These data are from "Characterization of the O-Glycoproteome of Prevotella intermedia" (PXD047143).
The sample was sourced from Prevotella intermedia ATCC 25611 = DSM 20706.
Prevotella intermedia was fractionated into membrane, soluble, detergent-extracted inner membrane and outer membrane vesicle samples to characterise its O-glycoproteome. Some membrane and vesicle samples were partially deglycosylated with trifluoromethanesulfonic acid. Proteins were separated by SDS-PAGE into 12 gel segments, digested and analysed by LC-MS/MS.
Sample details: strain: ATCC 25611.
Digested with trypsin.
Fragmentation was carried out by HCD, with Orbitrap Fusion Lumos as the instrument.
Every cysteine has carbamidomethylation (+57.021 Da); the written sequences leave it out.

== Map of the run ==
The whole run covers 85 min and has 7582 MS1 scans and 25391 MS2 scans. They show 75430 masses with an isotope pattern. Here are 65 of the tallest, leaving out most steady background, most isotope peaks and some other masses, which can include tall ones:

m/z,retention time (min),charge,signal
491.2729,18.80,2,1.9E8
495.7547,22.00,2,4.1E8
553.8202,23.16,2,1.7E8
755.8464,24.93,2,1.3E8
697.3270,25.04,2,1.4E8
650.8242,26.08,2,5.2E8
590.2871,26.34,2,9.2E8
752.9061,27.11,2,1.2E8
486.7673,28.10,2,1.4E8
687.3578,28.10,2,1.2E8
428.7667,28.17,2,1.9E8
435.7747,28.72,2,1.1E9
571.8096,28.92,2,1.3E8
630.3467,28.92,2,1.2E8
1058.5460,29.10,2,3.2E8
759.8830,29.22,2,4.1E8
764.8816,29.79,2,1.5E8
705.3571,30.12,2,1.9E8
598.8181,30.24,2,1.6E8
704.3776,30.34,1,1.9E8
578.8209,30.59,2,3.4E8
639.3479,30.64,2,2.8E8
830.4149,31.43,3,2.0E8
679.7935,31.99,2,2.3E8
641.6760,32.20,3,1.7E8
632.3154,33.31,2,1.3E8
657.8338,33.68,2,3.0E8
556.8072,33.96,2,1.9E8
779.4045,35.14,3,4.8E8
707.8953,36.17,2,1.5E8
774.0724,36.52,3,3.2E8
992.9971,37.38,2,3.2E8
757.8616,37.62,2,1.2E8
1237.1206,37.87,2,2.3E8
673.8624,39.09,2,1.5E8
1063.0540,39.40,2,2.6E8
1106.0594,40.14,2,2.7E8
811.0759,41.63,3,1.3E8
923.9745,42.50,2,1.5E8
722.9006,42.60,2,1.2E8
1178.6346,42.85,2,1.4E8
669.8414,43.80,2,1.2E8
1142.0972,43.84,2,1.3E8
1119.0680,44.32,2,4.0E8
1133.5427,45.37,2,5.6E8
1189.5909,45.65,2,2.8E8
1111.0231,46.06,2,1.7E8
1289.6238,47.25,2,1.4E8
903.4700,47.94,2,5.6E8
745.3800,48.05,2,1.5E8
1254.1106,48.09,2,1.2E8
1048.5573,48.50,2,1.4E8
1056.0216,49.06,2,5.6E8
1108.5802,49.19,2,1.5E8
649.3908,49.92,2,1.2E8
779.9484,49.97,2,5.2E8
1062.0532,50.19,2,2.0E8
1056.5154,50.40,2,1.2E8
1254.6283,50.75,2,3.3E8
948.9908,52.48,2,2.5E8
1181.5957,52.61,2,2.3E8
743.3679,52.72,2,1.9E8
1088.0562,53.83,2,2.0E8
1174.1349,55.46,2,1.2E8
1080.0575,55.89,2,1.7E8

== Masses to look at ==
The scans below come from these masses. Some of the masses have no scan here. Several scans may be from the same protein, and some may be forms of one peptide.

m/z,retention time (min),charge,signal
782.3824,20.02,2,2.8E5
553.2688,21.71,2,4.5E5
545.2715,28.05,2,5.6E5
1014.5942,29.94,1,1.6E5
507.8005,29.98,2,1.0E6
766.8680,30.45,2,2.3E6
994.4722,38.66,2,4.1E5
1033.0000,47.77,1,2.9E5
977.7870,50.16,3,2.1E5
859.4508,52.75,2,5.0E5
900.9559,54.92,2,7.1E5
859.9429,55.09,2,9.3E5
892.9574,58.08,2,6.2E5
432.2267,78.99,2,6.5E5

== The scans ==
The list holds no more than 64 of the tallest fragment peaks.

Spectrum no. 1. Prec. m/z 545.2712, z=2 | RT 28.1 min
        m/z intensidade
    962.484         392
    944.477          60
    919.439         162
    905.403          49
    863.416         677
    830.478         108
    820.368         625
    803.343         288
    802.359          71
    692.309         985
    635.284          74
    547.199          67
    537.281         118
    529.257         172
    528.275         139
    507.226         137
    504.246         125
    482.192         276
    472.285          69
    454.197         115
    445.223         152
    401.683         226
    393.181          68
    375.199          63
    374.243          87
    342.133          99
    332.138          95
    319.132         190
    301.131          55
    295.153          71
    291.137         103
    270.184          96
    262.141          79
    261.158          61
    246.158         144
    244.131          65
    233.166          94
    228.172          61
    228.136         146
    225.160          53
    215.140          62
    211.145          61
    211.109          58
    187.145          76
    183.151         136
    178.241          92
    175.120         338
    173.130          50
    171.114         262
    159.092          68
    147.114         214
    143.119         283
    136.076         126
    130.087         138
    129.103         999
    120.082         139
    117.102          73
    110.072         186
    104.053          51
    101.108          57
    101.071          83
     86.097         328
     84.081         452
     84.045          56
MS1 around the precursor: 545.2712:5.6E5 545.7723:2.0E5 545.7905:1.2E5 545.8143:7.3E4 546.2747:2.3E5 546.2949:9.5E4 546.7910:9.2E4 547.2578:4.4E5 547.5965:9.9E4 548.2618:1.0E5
Proposed peptides:
1) GLVQGMEEAR | 0.99
Source protein: Elongation factor G (fusA, A0A0S3UJJ2)
Marked peaks: 84.045 imm. E-H2O | 86.097 imm. L/I | 101.071 imm. Q | 104.053 imm. M | 143.119 a2 | 171.114 b2 | 175.120 y1 | 246.158 y2 | 270.184 b3 | 375.199 y3 | 401.683 y7-H2O^2 | 504.246 y4 | 635.284 y5 | 692.309 y6 | 802.359 y7-H2O | 803.343 y7-NH3 | 820.368 y7 | 919.439 y8

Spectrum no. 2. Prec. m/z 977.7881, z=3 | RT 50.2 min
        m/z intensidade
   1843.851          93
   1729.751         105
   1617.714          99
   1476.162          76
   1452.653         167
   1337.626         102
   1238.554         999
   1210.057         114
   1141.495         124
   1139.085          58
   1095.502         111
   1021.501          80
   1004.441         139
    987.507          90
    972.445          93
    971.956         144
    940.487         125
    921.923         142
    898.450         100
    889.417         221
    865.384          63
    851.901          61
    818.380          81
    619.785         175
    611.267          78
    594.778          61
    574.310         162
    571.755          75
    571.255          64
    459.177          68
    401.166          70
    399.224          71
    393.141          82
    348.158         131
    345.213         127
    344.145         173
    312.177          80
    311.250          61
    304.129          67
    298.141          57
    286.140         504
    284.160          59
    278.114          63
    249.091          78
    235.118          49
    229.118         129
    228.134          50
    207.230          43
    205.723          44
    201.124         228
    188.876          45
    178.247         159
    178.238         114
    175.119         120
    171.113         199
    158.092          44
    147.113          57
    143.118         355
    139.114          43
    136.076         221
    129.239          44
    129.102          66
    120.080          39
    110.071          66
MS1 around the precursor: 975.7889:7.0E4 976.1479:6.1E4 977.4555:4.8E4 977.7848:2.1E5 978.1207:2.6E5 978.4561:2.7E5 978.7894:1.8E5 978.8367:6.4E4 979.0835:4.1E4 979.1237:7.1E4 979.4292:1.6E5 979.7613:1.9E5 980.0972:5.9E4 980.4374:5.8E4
Proposed peptides:
1) GIDIDDITM[+15.9949]VINYDVPHDAEDYVHR | 0.99
Source protein: DEAD/DEAH box helicase (CUC04_02280, A0A2G9IF03)
Marked peaks: 110.071 imm. H | 136.076 imm. Y | 143.118 a2 | 158.092 y1-NH3 | 171.113 b2 | 175.119 y1 | 201.124 internal-ID-CO | 228.134 internal-IN | 229.118 internal-ID | 235.118 internal-PH | 249.091 internal-TM[+15.9949] | 278.114 internal-NY | 286.140 b3 | 312.177 y2 | 344.145 internal-DID | 348.158 internal-TM[+15.9949]V | 393.141 internal-NYD | 399.224 b4 | 571.255 y9^2 | 571.755 y9^2 13C | 574.310 y4 | 611.267 b6-H2O | 619.785 y10^2 | 818.380 y6 | 865.384 y14^2 | 889.417 y7 | 921.923 y15^2 | 1004.441 y8 | 1095.502 y18^2 | 1141.495 y9 | 1238.554 y10 | 1337.626 y11 | 1452.653 y12 | 1729.751 y14

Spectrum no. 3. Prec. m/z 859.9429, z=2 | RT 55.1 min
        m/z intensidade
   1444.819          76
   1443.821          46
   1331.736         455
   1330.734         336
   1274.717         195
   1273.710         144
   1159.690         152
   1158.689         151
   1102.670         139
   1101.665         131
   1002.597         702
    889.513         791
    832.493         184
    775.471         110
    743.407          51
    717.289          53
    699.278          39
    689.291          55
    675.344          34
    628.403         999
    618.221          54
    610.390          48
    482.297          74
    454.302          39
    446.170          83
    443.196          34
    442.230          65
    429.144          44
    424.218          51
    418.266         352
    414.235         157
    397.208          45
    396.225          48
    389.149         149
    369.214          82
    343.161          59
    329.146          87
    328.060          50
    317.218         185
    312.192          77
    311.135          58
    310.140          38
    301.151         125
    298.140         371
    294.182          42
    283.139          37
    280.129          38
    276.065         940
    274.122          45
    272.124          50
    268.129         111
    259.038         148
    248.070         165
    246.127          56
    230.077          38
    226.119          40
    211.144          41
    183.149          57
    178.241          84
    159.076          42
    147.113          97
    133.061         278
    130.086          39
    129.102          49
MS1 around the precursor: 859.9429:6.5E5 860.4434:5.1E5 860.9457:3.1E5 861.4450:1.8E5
Proposed peptides:
1) DCLGN[+0.9840]GVLGGFPITGLK | 0.99
Source protein: Elongation factor G (fusA, A0A0S3UJJ2)
Marked peaks: 129.102 y1-H2O | 130.086 y1-NH3 | 147.113 y1 | 159.076 internal-TG | 183.149 internal-PI-CO | 211.144 internal-PI | 230.077 internal-GN[+0.9840]G | 246.127 internal-CL-CO | 248.070 a2 | 272.124 internal-N[+0.9840]GV | 274.122 internal-CL | 276.065 b2 | 294.182 internal-PIT-H2O | 312.192 internal-PIT | 317.218 y3 | 329.146 internal-GN[+0.9840]GV | 343.161 internal-LGN[+0.9840]G | 369.214 internal-PITG | 389.149 b3 | 418.266 y4 | 446.170 b4 | 482.297 internal-PITGL | 610.390 y6-H2O | 618.221 b6 | 628.403 y6 | 689.291 a7 | 699.278 b7-H2O | 717.289 b7 | 775.471 y7 | 832.493 y8 | 889.513 y9 | 1002.597 y10 | 1101.665 y11 | 1102.670 y11 13C | 1158.689 y12 | 1159.690 y12 13C | 1273.710 y13 | 1274.717 y13 13C | 1330.734 y14 | 1331.736 y14 13C | 1443.821 y15 | 1444.819 y15 13C

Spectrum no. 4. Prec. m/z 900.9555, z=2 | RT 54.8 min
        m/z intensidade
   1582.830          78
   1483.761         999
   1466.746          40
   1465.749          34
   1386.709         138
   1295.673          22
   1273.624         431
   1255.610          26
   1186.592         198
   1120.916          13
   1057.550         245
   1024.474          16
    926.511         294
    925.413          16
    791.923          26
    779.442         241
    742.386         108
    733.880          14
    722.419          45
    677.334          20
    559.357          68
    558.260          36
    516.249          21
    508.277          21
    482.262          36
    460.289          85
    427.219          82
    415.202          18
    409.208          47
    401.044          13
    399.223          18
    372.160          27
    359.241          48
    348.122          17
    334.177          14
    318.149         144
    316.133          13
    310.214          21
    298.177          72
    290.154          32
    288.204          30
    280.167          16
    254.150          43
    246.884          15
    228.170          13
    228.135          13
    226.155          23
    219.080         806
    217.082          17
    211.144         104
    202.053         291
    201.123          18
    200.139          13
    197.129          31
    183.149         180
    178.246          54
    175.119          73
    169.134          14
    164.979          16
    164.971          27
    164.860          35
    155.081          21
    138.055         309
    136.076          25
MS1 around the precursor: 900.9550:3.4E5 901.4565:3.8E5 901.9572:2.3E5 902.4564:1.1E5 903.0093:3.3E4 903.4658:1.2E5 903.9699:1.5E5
Proposed peptides:
1) AM[+15.9949]VPLSEMFGYVTALR | 0.99
Source protein: Elongation factor G (fusA, A0A0S3UJJ2)
Marked peaks: 136.076 imm. Y | 155.081 b2-CH4SO | 169.134 internal-VP-CO | 175.119 y1 | 183.149 internal-PL-CO | 197.129 internal-VP | 201.123 internal-LS | 211.144 internal-PL | 217.082 internal-SE | 219.080 b2 | 254.150 b3-CH4SO | 280.167 internal-PLS-H2O | 288.204 y2 | 290.154 a3 | 298.177 internal-PLS | 310.214 internal-VPL | 318.149 b3 | 348.122 internal-SEM | 359.241 y3 | 415.202 b4 | 427.219 internal-PLSE | 460.289 y4 | 558.260 internal-PLSEM | 559.357 y5 | 722.419 y6 | 742.386 y13^2 | 779.442 y7 | 791.923 y14^2 | 926.511 y8 | 1057.550 y9 | 1186.592 y10 | 1255.610 y11-H2O | 1273.624 y11 | 1386.709 y12 | 1465.749 y13-H2O | 1466.746 y13-NH3 | 1483.761 y13 | 1582.830 y14

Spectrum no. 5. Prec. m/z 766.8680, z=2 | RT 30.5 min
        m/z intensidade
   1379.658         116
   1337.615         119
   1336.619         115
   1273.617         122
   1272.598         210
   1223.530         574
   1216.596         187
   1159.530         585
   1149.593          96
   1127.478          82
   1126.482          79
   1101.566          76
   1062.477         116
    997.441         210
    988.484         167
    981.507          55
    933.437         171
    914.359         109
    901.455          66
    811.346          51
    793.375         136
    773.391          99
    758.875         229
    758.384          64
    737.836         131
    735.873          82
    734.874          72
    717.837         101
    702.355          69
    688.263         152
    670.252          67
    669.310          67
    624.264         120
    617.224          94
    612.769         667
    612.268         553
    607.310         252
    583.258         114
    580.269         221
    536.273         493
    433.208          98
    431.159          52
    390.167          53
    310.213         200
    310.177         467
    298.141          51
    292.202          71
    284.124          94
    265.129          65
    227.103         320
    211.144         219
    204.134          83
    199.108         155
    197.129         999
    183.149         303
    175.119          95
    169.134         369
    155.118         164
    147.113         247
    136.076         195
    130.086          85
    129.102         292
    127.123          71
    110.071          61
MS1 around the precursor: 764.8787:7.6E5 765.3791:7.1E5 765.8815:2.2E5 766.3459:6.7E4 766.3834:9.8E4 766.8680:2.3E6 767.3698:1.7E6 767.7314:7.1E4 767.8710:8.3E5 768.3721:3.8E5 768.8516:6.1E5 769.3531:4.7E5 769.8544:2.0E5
Proposed peptides:
1) VPLPEGM[+15.9949]GEAPEYK | 0.99
Source protein: DEAD/DEAH box helicase (CUC04_02280, A0A2G9IF03)
Marked peaks: 129.102 y1-H2O | 130.086 y1-NH3 | 136.076 imm. Y | 147.113 y1 | 169.134 a2 | 183.149 internal-PL-CO | 197.129 b2 | 199.108 internal-PE-CO | 211.144 internal-PL | 227.103 internal-PE | 284.124 internal-PEG | 292.202 b3-H2O | 298.141 internal-EAP | 310.177 y2 | 310.213 b3 | 390.167 internal-PEY | 431.159 internal-PEGM[+15.9949] | 536.273 y4 | 580.269 y11-CH4SO^2 | 607.310 y5 | 612.268 y11^2 | 612.769 y11^2 13C | 617.224 internal-PEGM[+15.9949]GE | 734.874 parent-CH4SO^2 | 793.375 y7 | 933.437 y9-CH4SO | 997.441 y9 | 1062.477 y10-CH4SO | 1126.482 y10 | 1127.478 y10 13C | 1159.530 y11-CH4SO | 1223.530 y11 | 1336.619 y12 | 1337.615 y12 13C

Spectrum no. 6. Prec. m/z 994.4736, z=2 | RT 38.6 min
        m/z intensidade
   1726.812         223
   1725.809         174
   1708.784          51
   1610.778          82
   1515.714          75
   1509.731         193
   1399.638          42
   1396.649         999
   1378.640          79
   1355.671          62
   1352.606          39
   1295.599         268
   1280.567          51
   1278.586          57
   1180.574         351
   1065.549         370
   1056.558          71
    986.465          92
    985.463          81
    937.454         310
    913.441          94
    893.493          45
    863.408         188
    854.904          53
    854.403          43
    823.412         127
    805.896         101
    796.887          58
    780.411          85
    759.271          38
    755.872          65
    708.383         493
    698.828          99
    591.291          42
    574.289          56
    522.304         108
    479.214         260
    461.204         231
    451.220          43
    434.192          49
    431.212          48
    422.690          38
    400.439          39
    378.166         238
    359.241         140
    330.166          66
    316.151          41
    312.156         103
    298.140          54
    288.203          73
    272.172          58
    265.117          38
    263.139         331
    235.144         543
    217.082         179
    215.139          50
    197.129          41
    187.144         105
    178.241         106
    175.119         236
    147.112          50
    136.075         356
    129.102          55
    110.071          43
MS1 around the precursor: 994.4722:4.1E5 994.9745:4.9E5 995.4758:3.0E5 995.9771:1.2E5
Proposed peptides:
1) YVDTITDDKNDWYAIR | 0.99
Source protein: NusG-like N-terminal domain-containing protein (PIOMA14_I_0195, A0A0S3UGZ2)
Marked peaks: 136.075 imm. Y | 175.119 y1 | 187.144 internal-TI-CO | 197.129 internal-TI-H2O | 215.139 internal-TI | 217.082 internal-DT | 235.144 a2 | 263.139 b2 | 288.203 y2 | 298.140 internal-VDT-H2O | 312.156 internal-DTI-H2O | 316.151 internal-VDT | 330.166 internal-DTI | 359.241 y3 | 378.166 b3 | 431.212 internal-DTIT | 451.220 a4 | 461.204 b4-H2O | 479.214 b4 | 522.304 y4 | 574.289 b5-H2O | 698.828 y11^2 | 708.383 y5 | 796.887 y13-H2O^2 | 805.896 y13^2 | 823.412 y6 | 854.403 y14-H2O^2 | 854.904 y14-H2O^2 13C | 863.408 y14^2 | 937.454 y7 | 985.463 parent-H2O^2 | 1065.549 y8 | 1180.574 y9 | 1278.586 y10-NH3 | 1280.567 b11 | 1295.599 y10 | 1378.640 y11-H2O | 1396.649 y11 | 1509.731 y12 | 1610.778 y13 | 1708.784 y14-NH3 | 1725.809 y14 | 1726.812 y14 13C

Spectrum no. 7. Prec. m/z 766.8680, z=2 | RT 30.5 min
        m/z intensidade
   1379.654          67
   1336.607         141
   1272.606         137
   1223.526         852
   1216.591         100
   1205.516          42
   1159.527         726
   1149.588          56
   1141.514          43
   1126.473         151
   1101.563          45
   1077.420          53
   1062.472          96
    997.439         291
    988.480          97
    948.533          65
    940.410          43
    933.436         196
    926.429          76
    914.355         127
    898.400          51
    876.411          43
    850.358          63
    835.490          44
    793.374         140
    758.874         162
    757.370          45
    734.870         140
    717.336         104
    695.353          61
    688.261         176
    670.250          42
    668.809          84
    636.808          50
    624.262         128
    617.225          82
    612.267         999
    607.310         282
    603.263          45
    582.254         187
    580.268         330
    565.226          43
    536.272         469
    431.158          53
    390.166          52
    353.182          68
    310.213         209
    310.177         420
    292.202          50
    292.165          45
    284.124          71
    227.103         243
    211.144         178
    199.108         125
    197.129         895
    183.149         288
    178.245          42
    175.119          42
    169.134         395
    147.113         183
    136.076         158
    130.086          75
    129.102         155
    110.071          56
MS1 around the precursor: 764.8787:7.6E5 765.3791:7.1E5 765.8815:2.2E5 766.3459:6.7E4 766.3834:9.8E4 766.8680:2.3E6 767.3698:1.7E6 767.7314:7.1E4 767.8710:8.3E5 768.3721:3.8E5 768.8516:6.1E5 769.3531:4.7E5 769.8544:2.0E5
Same precursor as scan 5 and at about the same time. Recurring here: that scan's y4, y5, y7, y9, y10, y11, y11^2 and y12.
Proposed peptides:
1) VPLPEGM[+15.9949]GEAPEYK | 0.99
Source protein: DEAD/DEAH box helicase (CUC04_02280, A0A2G9IF03)
Marked peaks: 129.102 y1-H2O | 130.086 y1-NH3 | 136.076 imm. Y | 147.113 y1 | 169.134 a2 | 183.149 internal-PL-CO | 197.129 b2 | 199.108 internal-PE-CO | 211.144 internal-PL | 227.103 internal-PE | 284.124 internal-PEG | 292.165 y2-H2O | 292.202 b3-H2O | 310.177 y2 | 310.213 b3 | 390.166 internal-PEY | 431.158 internal-PEGM[+15.9949] | 536.272 y4 | 580.268 y11-CH4SO^2 | 603.263 y11-H2O^2 | 607.310 y5 | 612.267 y11^2 | 617.225 internal-PEGM[+15.9949]GE | 636.808 y12-CH4SO^2 | 668.809 y12^2 | 717.336 y13^2 | 734.870 parent-CH4SO^2 | 793.374 y7 | 876.411 y8-CH4SO | 926.429 b9 | 933.436 y9-CH4SO | 940.410 y8 | 997.439 y9 | 1062.472 y10-CH4SO | 1126.473 y10 | 1159.527 y11-CH4SO | 1205.516 y11-H2O | 1223.526 y11 | 1272.606 y12-CH4SO | 1336.607 y12

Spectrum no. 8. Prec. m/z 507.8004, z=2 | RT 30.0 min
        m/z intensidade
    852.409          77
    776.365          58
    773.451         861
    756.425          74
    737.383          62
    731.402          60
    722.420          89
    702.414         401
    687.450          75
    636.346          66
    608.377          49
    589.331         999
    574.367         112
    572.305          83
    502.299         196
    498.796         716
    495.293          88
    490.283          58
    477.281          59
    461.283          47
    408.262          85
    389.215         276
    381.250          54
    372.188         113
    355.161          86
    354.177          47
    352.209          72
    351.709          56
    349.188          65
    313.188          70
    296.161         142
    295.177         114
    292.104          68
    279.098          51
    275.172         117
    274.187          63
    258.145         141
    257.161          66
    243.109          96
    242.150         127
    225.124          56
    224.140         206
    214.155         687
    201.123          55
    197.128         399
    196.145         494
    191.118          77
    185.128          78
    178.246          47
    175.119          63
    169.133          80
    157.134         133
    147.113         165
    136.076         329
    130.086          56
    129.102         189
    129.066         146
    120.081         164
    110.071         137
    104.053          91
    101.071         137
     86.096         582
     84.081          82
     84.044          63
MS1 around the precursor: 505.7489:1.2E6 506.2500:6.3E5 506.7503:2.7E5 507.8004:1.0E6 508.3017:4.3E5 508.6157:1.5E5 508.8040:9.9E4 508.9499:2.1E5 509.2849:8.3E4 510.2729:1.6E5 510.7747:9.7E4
Proposed peptides:
1) QIALSLNQK | 0.99
Source protein: DEAD/DEAH box helicase (CUC04_02280, A0A2G9IF03)
Marked peaks: 84.044 imm. Q-NH3 | 84.081 imm. K-NH3 | 86.096 imm. L/I | 101.071 a1 | 129.102 y1-H2O | 130.086 y1-NH3 | 147.113 y1 | 157.134 internal-IA-CO | 185.128 internal-IA | 201.123 internal-LS | 214.155 a2 | 224.140 b2-H2O | 225.124 b2-NH3 | 242.150 b2 | 243.109 internal-NQ | 257.161 y2-H2O | 258.145 y2-NH3 | 275.172 y2 | 295.177 b3-H2O | 296.161 b3-NH3 | 313.188 b3 | 351.709 y6^2 | 372.188 y3-NH3 | 389.215 y3 | 408.262 b4-H2O | 495.293 b5-H2O | 498.796 parent-H2O^2 | 502.299 y4 | 572.305 y5-NH3 | 589.331 y5 | 608.377 b6-H2O | 702.414 y6 | 722.420 b7-H2O | 756.425 y7-NH3 | 773.451 y7

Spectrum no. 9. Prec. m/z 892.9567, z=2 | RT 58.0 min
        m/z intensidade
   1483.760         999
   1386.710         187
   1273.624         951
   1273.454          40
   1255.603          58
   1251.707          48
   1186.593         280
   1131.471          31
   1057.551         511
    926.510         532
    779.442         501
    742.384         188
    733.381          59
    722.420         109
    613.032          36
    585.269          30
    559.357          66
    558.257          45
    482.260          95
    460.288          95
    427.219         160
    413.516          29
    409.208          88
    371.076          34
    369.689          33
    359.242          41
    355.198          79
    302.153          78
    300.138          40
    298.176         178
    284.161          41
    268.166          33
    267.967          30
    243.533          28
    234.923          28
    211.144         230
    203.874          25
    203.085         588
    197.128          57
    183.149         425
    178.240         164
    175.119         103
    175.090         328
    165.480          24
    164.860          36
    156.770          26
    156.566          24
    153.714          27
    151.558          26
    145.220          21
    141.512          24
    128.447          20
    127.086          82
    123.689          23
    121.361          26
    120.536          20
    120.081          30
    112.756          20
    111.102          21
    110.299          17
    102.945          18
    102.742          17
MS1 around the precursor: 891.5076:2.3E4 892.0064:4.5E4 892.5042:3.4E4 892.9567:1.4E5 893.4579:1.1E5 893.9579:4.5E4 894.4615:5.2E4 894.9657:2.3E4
Compared with scan 4, this peptide measures about 16.00 Da lighter. Recurring here: that scan's y7, y8, y9, y10, y11, y12, y13 and y13^2. Moved by the same mass: scan 4's b2 to 203.085, b3 to 302.153.
Proposed peptides:
1) AMVPLSEMFGYVTALR | 0.99
Source protein: Elongation factor G (fusA, A0A0S3UJJ2)
Marked peaks: 120.081 imm. F | 175.090 a2 | 175.119 y1 | 183.149 internal-PL-CO | 197.128 internal-VP | 203.085 b2 | 211.144 internal-PL | 298.176 internal-PLS | 302.153 b3 | 359.242 y3 | 427.219 internal-PLSE | 460.288 y4 | 558.257 internal-PLSEM | 559.357 y5 | 722.420 y6 | 733.381 y13-H2O^2 | 742.384 y13^2 | 779.442 y7 | 926.510 y8 | 1057.551 y9 | 1186.593 y10 | 1255.603 y11-H2O | 1273.624 y11 | 1386.710 y12 | 1483.760 y13

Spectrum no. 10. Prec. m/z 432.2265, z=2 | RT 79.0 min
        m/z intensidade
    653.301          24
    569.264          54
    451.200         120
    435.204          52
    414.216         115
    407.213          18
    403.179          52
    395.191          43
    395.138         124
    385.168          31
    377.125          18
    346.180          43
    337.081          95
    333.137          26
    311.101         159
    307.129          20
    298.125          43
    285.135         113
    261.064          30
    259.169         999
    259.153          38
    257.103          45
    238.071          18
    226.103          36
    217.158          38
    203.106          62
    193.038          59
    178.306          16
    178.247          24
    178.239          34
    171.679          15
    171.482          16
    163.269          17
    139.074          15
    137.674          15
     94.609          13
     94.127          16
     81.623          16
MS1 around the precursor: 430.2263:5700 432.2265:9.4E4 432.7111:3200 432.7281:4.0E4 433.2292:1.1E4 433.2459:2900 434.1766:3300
Proposed peptides: not identified

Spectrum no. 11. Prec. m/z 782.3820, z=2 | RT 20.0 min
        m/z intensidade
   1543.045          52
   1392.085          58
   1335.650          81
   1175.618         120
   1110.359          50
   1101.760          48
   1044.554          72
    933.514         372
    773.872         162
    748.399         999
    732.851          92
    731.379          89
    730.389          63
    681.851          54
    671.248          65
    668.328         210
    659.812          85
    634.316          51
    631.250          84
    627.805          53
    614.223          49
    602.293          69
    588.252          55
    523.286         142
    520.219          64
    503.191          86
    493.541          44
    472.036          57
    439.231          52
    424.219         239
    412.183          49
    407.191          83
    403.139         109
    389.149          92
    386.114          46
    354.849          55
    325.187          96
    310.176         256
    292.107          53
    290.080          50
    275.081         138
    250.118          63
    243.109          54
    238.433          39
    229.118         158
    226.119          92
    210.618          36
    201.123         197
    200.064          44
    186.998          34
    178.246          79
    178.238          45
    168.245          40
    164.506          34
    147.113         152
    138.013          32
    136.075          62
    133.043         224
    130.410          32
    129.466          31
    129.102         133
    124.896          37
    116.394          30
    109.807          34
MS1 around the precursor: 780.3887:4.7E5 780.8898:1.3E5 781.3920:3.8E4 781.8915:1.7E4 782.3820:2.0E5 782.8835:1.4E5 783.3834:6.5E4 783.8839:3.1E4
Proposed peptides:
1) VECNQGKPQVNYK | 0.99
Source protein: Elongation factor G (fusA, A0A0S3UJJ2)
Marked peaks: 129.102 y1-H2O | 133.043 imm. C(cam) | 136.075 imm. Y | 147.113 y1 | 201.123 a2 | 226.119 internal-PQ | 229.118 b2 | 243.109 internal-NQ | 275.081 internal-CN | 290.080 internal-EC | 310.176 y2 | 325.187 internal-PQV | 389.149 b3 | 403.139 internal-CNQ | 407.191 y3-NH3 | 424.219 y3 | 439.231 internal-PQVN | 503.191 b4 | 523.286 y4 | 602.293 internal-PQVNY | 614.223 b5-NH3 | 631.250 b5 | 634.316 y5-NH3 | 659.812 y11-NH3^2 | 668.328 y11^2 | 671.248 b6-NH3 | 731.379 y6-NH3 | 732.851 y12^2 | 748.399 y6 | 773.872 parent-NH3^2 | 933.514 y8 | 1044.554 y9-NH3 | 1175.618 y10 | 1335.650 y11

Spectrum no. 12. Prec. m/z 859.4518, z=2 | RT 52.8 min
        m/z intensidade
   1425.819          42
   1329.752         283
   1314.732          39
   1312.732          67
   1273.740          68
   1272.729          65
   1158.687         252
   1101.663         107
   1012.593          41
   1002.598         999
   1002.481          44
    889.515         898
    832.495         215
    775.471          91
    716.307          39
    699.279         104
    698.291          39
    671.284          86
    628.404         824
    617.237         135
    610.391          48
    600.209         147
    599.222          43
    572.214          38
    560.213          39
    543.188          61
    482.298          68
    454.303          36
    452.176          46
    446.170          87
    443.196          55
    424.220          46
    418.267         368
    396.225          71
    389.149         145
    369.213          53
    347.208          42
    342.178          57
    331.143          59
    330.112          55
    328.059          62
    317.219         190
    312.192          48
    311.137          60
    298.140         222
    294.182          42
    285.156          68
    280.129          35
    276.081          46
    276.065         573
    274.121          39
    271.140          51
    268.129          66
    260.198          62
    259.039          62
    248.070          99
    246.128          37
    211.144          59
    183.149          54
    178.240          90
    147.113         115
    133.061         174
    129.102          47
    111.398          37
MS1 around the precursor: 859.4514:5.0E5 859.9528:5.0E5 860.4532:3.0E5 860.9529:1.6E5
Against scan 3, this peptide measures about 0.98 Da lighter. Shared peaks include that scan's y4, y6, y7, y8, y9, y10, y11 and y12. Moved by the same mass: scan 3's b6 to 617.237, b7 to 716.307, y13 to 1272.729, y14 to 1329.752.
Proposed peptides:
1) DCLGNGVLGGFPITGLK | 0.99
Source protein: Elongation factor G (fusA, A0A0S3UJJ2)
Marked peaks: 129.102 y1-H2O | 147.113 y1 | 183.149 internal-PI-CO | 211.144 internal-PI | 246.128 internal-CL-CO | 248.070 a2 | 260.198 y2 | 271.140 internal-NGV | 274.121 internal-CL | 276.065 b2 | 285.156 internal-LGN | 294.182 internal-PIT-H2O | 312.192 internal-PIT | 317.219 y3 | 331.143 internal-CLG | 342.178 internal-LGNG | 369.213 internal-PITG | 389.149 b3 | 418.267 y4 | 446.170 b4 | 482.298 internal-PITGL | 543.188 b5-NH3 | 560.213 b5 | 599.222 b6-H2O | 600.209 b6-NH3 | 610.391 y6-H2O | 617.237 b6 | 628.404 y6 | 698.291 b7-H2O | 699.279 b7-NH3 | 716.307 b7 | 775.471 y7 | 832.495 y8 | 889.515 y9 | 1002.598 y10 | 1101.663 y11 | 1158.687 y12 | 1272.729 y13 | 1273.740 y13 13C | 1312.732 y14-NH3 | 1329.752 y14 | 1425.819 y15-NH3

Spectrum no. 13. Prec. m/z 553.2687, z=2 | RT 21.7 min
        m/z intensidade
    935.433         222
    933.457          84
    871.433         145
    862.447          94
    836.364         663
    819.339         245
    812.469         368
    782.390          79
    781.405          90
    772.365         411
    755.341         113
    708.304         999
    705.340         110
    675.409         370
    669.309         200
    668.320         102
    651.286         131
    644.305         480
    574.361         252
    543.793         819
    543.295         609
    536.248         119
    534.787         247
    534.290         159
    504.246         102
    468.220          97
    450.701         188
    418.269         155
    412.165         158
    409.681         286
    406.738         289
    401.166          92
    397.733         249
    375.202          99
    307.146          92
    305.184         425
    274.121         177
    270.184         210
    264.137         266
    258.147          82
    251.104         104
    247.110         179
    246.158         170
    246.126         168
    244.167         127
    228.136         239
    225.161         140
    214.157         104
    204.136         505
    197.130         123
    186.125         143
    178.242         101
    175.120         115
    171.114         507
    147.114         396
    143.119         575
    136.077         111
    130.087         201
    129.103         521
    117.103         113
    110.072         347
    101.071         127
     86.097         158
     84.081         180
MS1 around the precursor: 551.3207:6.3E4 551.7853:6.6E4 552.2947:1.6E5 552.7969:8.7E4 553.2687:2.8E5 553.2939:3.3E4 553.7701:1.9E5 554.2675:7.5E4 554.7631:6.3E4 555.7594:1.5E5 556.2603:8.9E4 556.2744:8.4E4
Compared with scan 1, this peptide measures about 15.99 Da heavier. The peaks in common include that scan's b2, b3, y1, y2, y3 and y4. Shifted by that mass: scan 1's y5 to 651.286, y6 to 708.304, y7 to 836.364, y8 to 935.433.
Proposed peptides:
1) GLVQGM[+15.9949]EEAR | 0.99
Source protein: Elongation factor G (fusA, A0A0S3UJJ2)
Marked peaks: 86.097 imm. L/I | 101.071 imm. Q | 143.119 a2 | 171.114 b2 | 175.120 y1 | 246.158 y2 | 270.184 b3 | 375.202 y3 | 409.681 y7-H2O^2 | 468.220 y8^2 | 504.246 y4 | 644.305 y6-CH4SO | 651.286 y5 | 708.304 y6 | 772.365 y7-CH4SO | 819.339 y7-NH3 | 836.364 y7 | 871.433 y8-CH4SO | 935.433 y8

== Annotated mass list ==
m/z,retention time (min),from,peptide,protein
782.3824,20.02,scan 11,VECNQGKPQVNYK,fusA
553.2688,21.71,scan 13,GLVQGM[+15.9949]EEAR,fusA
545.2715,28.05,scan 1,GLVQGMEEAR,fusA
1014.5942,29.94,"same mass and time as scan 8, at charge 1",QIALSLNQK,DEAD/DEAH box helicase (A0A2G9IF03)
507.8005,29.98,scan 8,QIALSLNQK,DEAD/DEAH box helicase (A0A2G9IF03)
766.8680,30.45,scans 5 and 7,VPLPEGM[+15.9949]GEAPEYK,DEAD/DEAH box helicase (A0A2G9IF03)
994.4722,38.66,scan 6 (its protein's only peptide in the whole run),YVDTITDDKNDWYAIR,NusG-like N-terminal domain-containing protein (A0A0S3UGZ2) (rests on one peptide)
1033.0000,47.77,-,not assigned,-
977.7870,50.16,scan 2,GIDIDDITM[+15.9949]VINYDVPHDAEDYVHR,DEAD/DEAH box helicase (A0A2G9IF03)
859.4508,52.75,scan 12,DCLGNGVLGGFPITGLK,fusA
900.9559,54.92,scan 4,AM[+15.9949]VPLSEMFGYVTALR,fusA
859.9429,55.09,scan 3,DCLGN[+0.9840]GVLGGFPITGLK,fusA
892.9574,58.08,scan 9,AMVPLSEMFGYVTALR,fusA
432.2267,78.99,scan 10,not assigned,-

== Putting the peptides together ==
- Scans 1, 3, 4, 9, 11, 12 and 13: 4 peptides of Elongation factor G (fusA, A0A0S3UJJ2). These scans cover residues 474-486, 553-569, 634-643 and 651-666 of its 705 residues.
- Scans 2, 5, 7 and 8: 3 peptides of DEAD/DEAH box helicase (CUC04_02280, A0A2G9IF03). These scans cover residues 260-268, 308-332 and 371-384 of its 579 residues.